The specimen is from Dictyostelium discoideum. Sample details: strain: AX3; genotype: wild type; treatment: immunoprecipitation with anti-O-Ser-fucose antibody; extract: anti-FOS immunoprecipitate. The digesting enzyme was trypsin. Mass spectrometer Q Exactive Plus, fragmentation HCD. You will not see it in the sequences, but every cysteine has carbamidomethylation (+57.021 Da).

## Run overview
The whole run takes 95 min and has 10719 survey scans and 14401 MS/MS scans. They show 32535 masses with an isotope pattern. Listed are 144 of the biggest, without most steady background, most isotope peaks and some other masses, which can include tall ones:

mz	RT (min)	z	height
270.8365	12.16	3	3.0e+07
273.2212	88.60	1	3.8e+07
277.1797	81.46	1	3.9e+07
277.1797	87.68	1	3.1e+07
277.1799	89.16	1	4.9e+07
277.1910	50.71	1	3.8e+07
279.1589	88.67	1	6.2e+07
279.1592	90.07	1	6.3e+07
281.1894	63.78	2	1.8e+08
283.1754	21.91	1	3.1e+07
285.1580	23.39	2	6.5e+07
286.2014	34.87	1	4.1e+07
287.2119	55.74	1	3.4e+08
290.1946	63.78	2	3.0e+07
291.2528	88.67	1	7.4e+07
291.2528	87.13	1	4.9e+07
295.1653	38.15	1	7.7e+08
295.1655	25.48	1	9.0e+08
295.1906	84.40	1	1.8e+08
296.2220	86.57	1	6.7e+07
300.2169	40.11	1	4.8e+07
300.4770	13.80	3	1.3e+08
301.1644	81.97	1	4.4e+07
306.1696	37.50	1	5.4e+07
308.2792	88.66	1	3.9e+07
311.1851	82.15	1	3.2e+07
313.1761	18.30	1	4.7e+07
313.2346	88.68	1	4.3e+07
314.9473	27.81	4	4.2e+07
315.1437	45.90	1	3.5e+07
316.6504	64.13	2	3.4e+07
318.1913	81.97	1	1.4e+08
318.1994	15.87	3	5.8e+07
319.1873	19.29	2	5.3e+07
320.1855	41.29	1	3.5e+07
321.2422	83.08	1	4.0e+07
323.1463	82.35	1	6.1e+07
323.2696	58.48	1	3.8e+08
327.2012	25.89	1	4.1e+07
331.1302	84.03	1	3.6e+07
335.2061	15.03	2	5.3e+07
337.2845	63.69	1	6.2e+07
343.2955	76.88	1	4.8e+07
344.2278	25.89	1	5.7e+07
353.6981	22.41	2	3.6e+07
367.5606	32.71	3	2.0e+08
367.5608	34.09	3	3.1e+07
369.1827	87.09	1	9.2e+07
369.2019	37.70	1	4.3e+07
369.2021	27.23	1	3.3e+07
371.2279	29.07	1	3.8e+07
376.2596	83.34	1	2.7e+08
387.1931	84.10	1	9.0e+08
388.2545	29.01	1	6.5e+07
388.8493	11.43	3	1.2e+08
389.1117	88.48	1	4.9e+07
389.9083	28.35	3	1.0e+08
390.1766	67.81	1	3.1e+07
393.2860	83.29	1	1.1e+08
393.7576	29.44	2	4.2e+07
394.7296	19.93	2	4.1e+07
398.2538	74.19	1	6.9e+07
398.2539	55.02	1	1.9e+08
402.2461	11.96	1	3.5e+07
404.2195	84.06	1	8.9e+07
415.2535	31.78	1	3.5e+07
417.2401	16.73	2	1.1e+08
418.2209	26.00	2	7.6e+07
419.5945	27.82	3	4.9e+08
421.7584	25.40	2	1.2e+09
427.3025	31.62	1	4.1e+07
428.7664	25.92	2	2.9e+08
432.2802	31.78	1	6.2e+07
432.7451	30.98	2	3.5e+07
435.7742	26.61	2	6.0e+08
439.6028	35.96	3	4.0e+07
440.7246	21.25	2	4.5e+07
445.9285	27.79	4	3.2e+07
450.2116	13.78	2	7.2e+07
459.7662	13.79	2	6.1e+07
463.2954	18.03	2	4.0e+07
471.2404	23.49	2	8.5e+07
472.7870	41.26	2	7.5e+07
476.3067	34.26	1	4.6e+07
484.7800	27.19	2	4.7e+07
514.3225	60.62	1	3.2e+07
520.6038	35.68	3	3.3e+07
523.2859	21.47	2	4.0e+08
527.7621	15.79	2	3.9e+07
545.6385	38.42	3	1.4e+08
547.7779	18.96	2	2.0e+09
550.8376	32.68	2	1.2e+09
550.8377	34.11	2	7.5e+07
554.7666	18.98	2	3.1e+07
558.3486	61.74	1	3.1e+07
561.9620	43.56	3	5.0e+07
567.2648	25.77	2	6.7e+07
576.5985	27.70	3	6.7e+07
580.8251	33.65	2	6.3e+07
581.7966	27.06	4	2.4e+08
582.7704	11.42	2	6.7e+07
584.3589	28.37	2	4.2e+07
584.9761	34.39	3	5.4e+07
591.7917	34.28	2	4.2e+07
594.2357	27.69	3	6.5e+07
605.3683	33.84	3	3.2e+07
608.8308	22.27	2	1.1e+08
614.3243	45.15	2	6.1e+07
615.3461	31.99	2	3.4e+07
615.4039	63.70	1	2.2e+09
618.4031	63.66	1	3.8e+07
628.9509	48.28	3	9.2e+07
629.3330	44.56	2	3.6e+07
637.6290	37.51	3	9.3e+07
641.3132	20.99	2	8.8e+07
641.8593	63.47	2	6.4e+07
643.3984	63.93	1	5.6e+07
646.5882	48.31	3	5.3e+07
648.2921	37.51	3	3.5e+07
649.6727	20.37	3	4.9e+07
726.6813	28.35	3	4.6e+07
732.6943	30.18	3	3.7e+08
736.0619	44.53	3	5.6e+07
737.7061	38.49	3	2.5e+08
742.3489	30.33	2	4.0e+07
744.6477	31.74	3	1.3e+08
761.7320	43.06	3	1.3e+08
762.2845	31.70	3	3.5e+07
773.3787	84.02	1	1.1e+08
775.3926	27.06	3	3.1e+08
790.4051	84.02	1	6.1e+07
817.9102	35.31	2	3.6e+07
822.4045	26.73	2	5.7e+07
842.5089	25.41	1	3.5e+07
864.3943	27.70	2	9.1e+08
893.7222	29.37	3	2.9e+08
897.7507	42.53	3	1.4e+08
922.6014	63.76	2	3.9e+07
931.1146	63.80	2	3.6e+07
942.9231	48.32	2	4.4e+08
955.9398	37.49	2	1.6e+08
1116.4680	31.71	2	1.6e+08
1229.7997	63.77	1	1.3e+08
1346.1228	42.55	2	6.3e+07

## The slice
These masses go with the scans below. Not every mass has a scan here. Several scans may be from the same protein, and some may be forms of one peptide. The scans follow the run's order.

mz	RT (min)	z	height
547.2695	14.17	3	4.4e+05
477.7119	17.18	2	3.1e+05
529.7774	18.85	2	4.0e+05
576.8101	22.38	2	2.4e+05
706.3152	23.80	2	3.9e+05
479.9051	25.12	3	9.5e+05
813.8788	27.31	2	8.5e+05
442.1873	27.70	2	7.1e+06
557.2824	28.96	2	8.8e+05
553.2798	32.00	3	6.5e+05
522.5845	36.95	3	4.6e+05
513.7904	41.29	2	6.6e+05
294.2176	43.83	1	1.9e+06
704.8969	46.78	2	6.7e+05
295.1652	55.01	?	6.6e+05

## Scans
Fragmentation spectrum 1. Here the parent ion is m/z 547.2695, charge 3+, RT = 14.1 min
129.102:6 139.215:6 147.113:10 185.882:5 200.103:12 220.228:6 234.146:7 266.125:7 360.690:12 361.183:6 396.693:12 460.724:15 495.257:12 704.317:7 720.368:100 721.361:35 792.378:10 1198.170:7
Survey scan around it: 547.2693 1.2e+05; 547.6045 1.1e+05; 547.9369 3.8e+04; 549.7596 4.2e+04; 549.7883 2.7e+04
Peak identities: 147.11: y(1) +K, 234.15: y(2) +S, 495.26: y(4) +FN, 720.37: y(6) +PQ, 360.69: y(6)^2+, 200.10: b(2) +AQ, 792.38: b(8), 396.69: b(8)^2+, 460.72: b(9)^2+ +Q, 129.10: y(1)-H2O, 704.32: b(7)-NH3, 266.13: int. HQ
Possible sequences:
1. AQAHQANAQPQFNSK - good
From: Endoplasmin homolog (grp94, Q9NKX1)

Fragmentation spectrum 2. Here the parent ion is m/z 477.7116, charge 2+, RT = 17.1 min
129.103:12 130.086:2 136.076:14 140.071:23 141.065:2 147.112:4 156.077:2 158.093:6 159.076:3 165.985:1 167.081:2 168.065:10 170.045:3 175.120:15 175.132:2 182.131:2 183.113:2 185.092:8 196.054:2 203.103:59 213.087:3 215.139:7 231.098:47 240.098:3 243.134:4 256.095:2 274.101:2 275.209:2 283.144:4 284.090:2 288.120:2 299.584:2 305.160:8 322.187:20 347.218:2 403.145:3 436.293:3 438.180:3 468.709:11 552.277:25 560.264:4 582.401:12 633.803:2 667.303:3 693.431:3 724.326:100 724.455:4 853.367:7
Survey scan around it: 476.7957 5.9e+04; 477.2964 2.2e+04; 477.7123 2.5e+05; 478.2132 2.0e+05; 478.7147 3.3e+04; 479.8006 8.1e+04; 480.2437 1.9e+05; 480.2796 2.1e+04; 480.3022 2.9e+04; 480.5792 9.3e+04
Peak identities: 175.12: y(1) +R, 322.19: y(2) +F, 552.28: y(4) +TE, 667.30: y(5) +D, 724.33: y(6) +G, 853.37: y(7) +E, 231.10: b(2) +TE, 288.12: b(3) +G, 403.15: b(4) +D, 158.09: y(1)-NH3, 305.16: y(2)-NH3, 213.09: b(2)-H2O, 203.10: a(2), 468.71: precursor-H2O^2+, 256.10: int. GDT-H2O, 274.10: int. GDT
Possible sequences:
1. TEGDTEFR - firm
From: Endoplasmin homolog (grp94, Q9NKX1)

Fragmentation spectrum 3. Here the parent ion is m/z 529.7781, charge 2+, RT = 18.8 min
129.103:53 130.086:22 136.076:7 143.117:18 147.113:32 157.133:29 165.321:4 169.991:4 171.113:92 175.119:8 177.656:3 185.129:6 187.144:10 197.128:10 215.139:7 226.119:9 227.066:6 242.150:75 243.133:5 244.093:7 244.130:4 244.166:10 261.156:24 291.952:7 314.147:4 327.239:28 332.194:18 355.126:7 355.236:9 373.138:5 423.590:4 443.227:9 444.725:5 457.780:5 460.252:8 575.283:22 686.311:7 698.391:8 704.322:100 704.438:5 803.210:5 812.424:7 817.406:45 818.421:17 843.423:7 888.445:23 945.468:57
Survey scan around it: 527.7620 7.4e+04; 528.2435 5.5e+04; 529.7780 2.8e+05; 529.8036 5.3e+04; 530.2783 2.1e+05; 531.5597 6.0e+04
Peak identities: 147.11: y(1) +K, 261.16: y(2) +N, 332.19: y(3) +A, 460.25: y(4) +Q, 575.28: y(5) +D, 704.32: y(6) +E, 817.41: y(7) +I, 888.45: y(8) +A, 444.73: y(8)^2+, 945.47: y(9) +G, 171.11: b(2) +LG, 242.15: b(3) +A, 355.24: b(4) +I, 129.10: y(1)-H2O, 130.09: y(1)-NH3, 244.13: y(2)-NH3, 443.23: y(4)-NH3, 686.31: y(6)-H2O, 143.12: a(2), 327.24: a(4), 157.13: int. AI-CO, 185.13: int. AI, 215.14: int. IE-CO, 243.13: int. IE, 244.09: int. DQ, 314.15: int. QAN, 355.13: int. EDQ-H2O, 373.14: int. EDQ
Possible sequences:
1. LGAIEDQANK - firm
From: Endoplasmin homolog (grp94, Q9NKX1)

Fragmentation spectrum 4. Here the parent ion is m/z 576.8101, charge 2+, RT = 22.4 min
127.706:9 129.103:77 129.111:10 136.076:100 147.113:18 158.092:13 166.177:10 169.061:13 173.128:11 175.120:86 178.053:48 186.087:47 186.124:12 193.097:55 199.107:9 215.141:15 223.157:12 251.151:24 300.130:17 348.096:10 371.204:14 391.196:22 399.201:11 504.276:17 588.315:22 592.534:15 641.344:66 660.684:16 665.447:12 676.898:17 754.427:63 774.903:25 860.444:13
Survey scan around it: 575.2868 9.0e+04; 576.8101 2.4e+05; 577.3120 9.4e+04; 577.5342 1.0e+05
Peak identities: 175.12: y(1) +R, 391.20: y(3) +TD, 504.28: y(4) +I, 641.34: y(5) +H, 754.43: y(6) +L, 186.09: b(2) +AN, 300.13: b(3) +N, 399.20: b(4) +V, 169.06: b(2)-NH3, 158.09: a(2), 371.20: a(4)
Possible sequences:
1. ANNVLHITDR - firm
From: Endoplasmin homolog (grp94, Q9NKX1)

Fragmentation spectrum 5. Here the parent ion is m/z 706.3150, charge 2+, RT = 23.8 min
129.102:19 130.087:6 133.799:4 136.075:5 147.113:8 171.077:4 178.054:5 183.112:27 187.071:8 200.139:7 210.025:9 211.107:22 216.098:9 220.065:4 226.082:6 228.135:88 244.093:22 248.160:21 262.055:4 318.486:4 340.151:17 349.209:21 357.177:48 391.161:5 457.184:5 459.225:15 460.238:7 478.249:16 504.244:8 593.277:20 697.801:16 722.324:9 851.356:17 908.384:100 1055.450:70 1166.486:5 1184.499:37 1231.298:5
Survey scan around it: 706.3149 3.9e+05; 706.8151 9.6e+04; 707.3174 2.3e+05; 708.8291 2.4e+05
Peak identities: 147.11: y(1) +K, 248.16: y(2) +T, 349.21: y(3) +T, 478.25: y(4) +E, 593.28: y(5) +D, 722.32: y(6) +E, 851.36: y(7) +E, 908.38: y(8) +G, 1055.45: y(9) +F, 1184.50: y(10) +E, 228.14: b(2) +LN, 357.18: b(3) +E, 504.24: b(4) +F, 129.10: y(1)-H2O, 130.09: y(1)-NH3, 460.24: y(4)-H2O, 1166.49: y(10)-H2O, 211.11: b(2)-NH3, 340.15: b(3)-NH3, 200.14: a(2), 697.80: precursor-NH3^2+, 187.07: int. GE, 216.10: int. NE-CO, 226.08: int. NE-H2O, 244.09: int. NE, 391.16: int. NEF
Possible sequences:
1. LNEFGEEDETTK - firm
From: Endoplasmin homolog (grp94, Q9NKX1)

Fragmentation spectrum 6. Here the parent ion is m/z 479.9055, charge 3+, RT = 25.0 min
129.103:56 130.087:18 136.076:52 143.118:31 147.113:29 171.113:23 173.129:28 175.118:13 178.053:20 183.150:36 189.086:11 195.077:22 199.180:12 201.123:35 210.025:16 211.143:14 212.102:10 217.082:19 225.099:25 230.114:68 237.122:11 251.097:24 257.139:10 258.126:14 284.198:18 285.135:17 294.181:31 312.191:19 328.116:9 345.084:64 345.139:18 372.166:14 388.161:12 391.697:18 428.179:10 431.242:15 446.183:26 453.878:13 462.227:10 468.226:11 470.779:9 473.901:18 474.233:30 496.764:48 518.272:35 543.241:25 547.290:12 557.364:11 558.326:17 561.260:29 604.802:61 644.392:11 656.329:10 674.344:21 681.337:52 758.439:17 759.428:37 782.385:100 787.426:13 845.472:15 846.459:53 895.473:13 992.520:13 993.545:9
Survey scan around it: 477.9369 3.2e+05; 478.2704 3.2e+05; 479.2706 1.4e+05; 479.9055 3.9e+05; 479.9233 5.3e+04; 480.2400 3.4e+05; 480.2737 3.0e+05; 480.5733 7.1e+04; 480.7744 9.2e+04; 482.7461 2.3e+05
Peak identities: 147.11: y(1) +K, 294.18: y(2) +F, 431.24: y(3) +H, 518.27: y(4) +S, 681.34: y(5) +Y, 782.39: y(6) +T, 391.70: y(6)^2+, 895.47: y(7) +I, 992.52: y(8) +P, 496.76: y(8)^2+, 547.29: y(9)^2+ +T, 604.80: y(10)^2+ +D, 230.11: b(2) +TQ, 345.14: b(3) +D, 446.18: b(4) +T, 543.24: b(5) +P, 656.33: b(6) +I, 129.10: y(1)-H2O, 130.09: y(1)-NH3, 212.10: b(2)-H2O, 328.12: b(3)-NH3, 428.18: b(4)-H2O, 473.90: precursor-H2O^3+, 474.23: precursor-NH3^3+, 183.15: int. PI-CO, 189.09: int. DT-CO, 211.14: int. PI, 217.08: int. DT, 225.10: int. SH, 257.14: int. HF-CO, 285.14: int. HF, 312.19: int. TPI, 372.17: int. SHF, 388.16: int. YSH, 136.08: imm Y
Possible sequences:
1. TQDTPITYSHFK - firm
From: Endoplasmin homolog (grp94, Q9NKX1)

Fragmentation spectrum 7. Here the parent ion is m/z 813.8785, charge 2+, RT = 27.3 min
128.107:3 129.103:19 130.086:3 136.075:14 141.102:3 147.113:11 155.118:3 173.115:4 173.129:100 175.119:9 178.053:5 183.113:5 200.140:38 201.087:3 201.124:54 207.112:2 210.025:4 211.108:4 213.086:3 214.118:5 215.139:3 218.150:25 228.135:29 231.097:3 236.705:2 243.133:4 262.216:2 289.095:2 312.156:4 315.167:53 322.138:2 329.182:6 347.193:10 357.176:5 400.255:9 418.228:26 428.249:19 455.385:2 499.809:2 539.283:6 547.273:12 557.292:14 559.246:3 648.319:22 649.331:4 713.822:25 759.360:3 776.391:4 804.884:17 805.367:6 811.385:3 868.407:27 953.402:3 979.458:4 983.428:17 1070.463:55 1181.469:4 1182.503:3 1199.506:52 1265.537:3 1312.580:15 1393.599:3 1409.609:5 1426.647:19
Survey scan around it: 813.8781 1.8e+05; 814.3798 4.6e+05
Peak identities: 147.11: y(1) +K, 218.15: y(2) +A, 347.19: y(3) +E, 418.23: y(4) +A, 547.27: y(5) +E, 648.32: y(6) +T, 811.39: y(7) +Y, 868.41: y(8) +G, 983.43: y(9) +D, 1070.46: y(10) +S, 1199.51: y(11) +E, 1312.58: y(12) +L, 1426.65: y(13) +N, 713.82: y(13)^2+, 201.12: b(2) +TV, 315.17: b(3) +N, 428.25: b(4) +L, 557.29: b(5) +E, 759.36: b(7) +SD, 1409.61: b(13), 129.10: y(1)-H2O, 130.09: y(1)-NH3, 200.14: y(2)-H2O, 329.18: y(3)-H2O, 183.11: b(2)-H2O, 539.28: b(5)-H2O, 173.13: a(2), 400.26: a(4), 805.37: precursor-NH3^2+, 201.09: int. EA, 213.09: int. TE-H2O, 214.12: int. VN, 215.14: int. LE-CO, 228.14: int. NL, 231.10: int. TE, 243.13: int. LE, 322.14: int. GYT, 357.18: int. NLE, 136.08: imm Y
Possible sequences:
1. TVNLESDGYTEAEAK - firm
From: Endoplasmin homolog (grp94, Q9NKX1)

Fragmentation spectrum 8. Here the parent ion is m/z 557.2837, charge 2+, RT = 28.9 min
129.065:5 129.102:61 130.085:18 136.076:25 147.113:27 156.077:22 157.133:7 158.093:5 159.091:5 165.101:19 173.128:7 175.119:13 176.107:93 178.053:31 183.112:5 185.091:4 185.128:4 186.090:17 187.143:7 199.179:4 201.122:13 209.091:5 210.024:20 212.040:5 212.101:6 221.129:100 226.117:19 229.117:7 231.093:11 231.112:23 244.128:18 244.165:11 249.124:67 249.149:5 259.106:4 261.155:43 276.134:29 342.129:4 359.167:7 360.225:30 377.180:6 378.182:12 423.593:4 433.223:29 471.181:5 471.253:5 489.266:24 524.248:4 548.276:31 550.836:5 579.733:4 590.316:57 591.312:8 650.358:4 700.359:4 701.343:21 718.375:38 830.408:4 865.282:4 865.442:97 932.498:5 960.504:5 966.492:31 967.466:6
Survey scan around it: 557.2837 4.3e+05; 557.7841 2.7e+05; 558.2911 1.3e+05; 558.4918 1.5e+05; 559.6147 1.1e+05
Peak identities: 147.11: y(1) +K, 261.16: y(2) +N, 360.23: y(3) +V, 489.27: y(4) +E, 590.32: y(5) +T, 718.38: y(6) +Q, 865.44: y(7) +F, 433.22: y(7)^2+, 966.49: y(8) +T, 249.12: b(2) +FT, 524.25: b(4) +FQ, 129.10: y(1)-H2O, 130.09: y(1)-NH3, 244.13: y(2)-NH3, 471.25: y(4)-H2O, 700.36: y(6)-H2O, 701.34: y(6)-NH3, 231.11: b(2)-H2O, 378.18: b(3)-H2O, 221.13: a(2), 548.28: precursor-H2O^2+, 201.12: int. EV-CO, 229.12: int. EV, 276.13: int. FQ, 377.18: int. TFQ
Possible sequences:
1. FTFQTEVNK - firm
From: Endoplasmin homolog (grp94, Q9NKX1)

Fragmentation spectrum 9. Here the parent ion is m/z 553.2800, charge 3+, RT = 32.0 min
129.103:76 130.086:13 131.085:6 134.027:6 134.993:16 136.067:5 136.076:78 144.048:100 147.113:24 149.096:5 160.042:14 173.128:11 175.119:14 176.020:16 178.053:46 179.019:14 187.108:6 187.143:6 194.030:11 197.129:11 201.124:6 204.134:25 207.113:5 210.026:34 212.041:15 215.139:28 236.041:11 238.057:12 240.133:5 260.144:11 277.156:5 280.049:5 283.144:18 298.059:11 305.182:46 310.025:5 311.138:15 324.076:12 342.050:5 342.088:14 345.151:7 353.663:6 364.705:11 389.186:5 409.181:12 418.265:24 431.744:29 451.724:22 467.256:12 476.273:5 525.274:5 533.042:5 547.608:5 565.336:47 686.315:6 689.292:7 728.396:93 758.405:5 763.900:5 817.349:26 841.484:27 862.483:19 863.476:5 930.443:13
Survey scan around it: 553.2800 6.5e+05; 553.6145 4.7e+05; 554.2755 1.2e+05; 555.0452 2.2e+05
Peak identities: 147.11: y(1) +K, 204.13: y(2) +G, 305.18: y(3) +T, 418.27: y(4) +I, 565.34: y(5) +F, 728.40: y(6) +Y, 364.71: y(6)^2+, 841.48: y(7) +I, 763.90: y(13)^2+, 260.14: b(2) +MK, 389.19: b(3) +E, 689.29: b(6) +GQD, 345.15: b(6)^2+, 817.35: b(7) +Q, 409.18: b(7)^2+, 930.44: b(8) +I, 129.10: y(1)-H2O, 130.09: y(1)-NH3, 187.11: y(2)-NH3, 201.12: y(4)-NH3^2+, 476.27: y(8)-H2O^2+, 547.61: precursor-NH3^3+, 187.14: int. IT-CO, 197.13: int. IT-H2O, 215.14: int. IT, 277.16: int. IY, 283.14: int. YF-CO, 311.14: int. YF, 525.27: int. YFIT, 136.08: imm Y
Possible sequences:
1. MKEGQDQIYFITGK - firm
From: Endoplasmin homolog (grp94, Q9NKX1)

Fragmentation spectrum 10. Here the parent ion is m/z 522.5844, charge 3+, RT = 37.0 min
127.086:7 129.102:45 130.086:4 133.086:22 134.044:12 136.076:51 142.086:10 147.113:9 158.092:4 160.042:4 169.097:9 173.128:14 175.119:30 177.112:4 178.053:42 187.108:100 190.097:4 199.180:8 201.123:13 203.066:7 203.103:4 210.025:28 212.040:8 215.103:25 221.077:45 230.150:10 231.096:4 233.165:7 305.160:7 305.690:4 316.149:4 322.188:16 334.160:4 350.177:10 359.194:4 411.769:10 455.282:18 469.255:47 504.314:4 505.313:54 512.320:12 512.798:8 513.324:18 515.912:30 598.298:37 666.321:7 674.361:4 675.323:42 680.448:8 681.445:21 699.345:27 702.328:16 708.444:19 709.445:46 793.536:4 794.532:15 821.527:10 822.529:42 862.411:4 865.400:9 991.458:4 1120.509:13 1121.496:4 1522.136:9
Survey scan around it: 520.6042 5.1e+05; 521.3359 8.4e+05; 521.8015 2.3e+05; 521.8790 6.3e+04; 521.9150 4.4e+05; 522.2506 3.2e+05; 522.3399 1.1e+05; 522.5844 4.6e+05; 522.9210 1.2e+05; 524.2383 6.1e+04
Peak identities: 175.12: y(1) +R, 322.19: y(2) +F, 469.26: y(3) +F, 598.30: y(4) +E, 699.35: y(5) +T, 350.18: y(5)^2+, 862.41: y(6) +Y, 991.46: y(7) +E, 675.32: y(10)^2+ +TKE, 215.10: b(2) +DV, 316.15: b(3) +T, 702.33: b(6) +KEE, 865.40: b(7) +Y, 158.09: y(1)-NH3, 305.16: y(2)-NH3, 666.32: y(10)-H2O^2+, 187.11: a(2), 515.91: precursor-H2O^3+, 173.13: int. VT-CO, 201.12: int. VT, 203.10: int. TE-CO, 230.15: int. TK, 231.10: int. TE, 359.19: int. TKE, 136.08: imm Y
Possible sequences:
1. DVTKEEYTEFFR via the M+2 peak - firm
From: Endoplasmin homolog (grp94, Q9NKX1)

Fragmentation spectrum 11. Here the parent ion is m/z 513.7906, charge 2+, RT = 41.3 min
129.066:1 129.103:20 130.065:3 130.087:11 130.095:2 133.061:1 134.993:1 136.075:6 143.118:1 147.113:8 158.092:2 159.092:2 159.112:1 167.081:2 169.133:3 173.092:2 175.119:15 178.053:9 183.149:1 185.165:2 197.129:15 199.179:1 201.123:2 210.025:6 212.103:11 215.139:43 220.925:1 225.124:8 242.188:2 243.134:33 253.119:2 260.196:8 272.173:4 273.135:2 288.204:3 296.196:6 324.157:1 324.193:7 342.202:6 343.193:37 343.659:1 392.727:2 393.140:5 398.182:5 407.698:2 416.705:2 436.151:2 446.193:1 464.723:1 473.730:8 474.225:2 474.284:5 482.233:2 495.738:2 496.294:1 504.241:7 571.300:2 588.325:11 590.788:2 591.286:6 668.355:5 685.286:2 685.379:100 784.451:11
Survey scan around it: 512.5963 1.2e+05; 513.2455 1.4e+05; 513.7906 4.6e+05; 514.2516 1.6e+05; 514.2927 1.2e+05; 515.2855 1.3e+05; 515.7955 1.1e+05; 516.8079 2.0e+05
Peak identities: 175.12: y(1) +R, 288.20: y(2) +L, 474.28: y(3) +W, 588.33: y(4) +N, 685.38: y(5) +P, 343.19: y(5)^2+, 784.45: y(6) +V, 392.73: y(6)^2+, 243.13: b(2) +EL, 342.20: b(3) +V, 158.09: y(1)-NH3, 571.30: y(4)-NH3, 668.36: y(5)-NH3, 225.12: b(2)-H2O, 324.19: b(3)-H2O, 215.14: a(2), 169.13: int. VP-CO, 197.13: int. VP, 212.10: int. PN, 398.18: int. PNW, 159.09: imm W
Possible sequences:
1. ELVPNWLR - firm
From: Endoplasmin homolog (grp94, Q9NKX1)

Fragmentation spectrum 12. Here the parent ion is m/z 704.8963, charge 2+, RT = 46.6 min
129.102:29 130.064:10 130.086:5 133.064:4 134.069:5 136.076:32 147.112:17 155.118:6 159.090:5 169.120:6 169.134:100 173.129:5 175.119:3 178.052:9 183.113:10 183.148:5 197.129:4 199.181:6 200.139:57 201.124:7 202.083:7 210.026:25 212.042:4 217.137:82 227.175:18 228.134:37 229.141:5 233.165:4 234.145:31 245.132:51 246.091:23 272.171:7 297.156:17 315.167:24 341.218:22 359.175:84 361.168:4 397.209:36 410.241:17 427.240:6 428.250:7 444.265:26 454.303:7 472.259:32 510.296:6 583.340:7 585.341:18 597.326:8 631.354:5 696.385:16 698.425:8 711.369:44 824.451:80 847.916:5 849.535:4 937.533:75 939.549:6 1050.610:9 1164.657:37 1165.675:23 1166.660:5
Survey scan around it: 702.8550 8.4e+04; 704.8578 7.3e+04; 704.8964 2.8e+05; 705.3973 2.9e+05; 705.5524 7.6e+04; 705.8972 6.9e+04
Peak identities: 147.11: y(1) +K, 234.15: y(2) +S, 397.21: y(3) +Y, 510.30: y(4) +L, 597.33: y(5) +S, 711.37: y(6) +N, 824.45: y(7) +I, 937.53: y(8) +I, 1050.61: y(9) +I, 1164.66: y(10) +N, 245.13: b(2) +LM, 359.18: b(3) +N, 472.26: b(4) +I, 585.34: b(5) +I, 698.43: b(6) +I, 129.10: y(1)-H2O, 130.09: y(1)-NH3, 217.14: a(2), 444.27: a(4), 696.39: precursor-NH3^2+, 173.13: int. SL-CO, 183.11: int. SL-H2O, 199.18: int. II-CO, 200.14: int. NI-CO, 201.12: int. SL, 202.08: int. NS, 227.18: int. II, 228.13: int. NI, 246.09: int. MN, 297.16: int. INS-H2O, 315.17: int. INS, 341.22: int. NII, 428.25: int. IINS, 454.30: int. NIII, 136.08: imm Y, 229.14: int. NI isotope
Possible sequences:
1. LMNIIINSLYSK - firm
From: Endoplasmin homolog (grp94, Q9NKX1)

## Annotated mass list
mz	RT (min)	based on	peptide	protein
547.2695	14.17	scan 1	AQAHQANAQPQFNSK	grp94
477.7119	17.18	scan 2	TEGDTEFR	grp94
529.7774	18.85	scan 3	LGAIEDQANK	grp94
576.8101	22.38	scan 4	ANNVLHITDR	grp94
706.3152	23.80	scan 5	LNEFGEEDETTK	grp94
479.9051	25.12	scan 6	TQDTPITYSHFK	grp94
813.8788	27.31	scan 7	TVNLESDGYTEAEAK	grp94
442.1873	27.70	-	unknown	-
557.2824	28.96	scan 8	FTFQTEVNK	grp94
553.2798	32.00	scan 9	MKEGQDQIYFITGK	grp94
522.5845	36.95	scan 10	DVTKEEYTEFFR via the M+2 peak	grp94
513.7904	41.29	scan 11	ELVPNWLR	grp94
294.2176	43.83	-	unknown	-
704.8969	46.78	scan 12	LMNIIINSLYSK	grp94
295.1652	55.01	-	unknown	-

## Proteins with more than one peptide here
- Scans 1, 2, 3, 4, 5, 6, 7, 8, 9, 10, 11 and 12: 12 peptides of Endoplasmin homolog (grp94, Q9NKX1). These scans cover residues 29-43, 52-72, 119-128, 329-340, 345-364, 402-409, 476-485, 511-524, 644-658 and 677-688 of its 768 residues.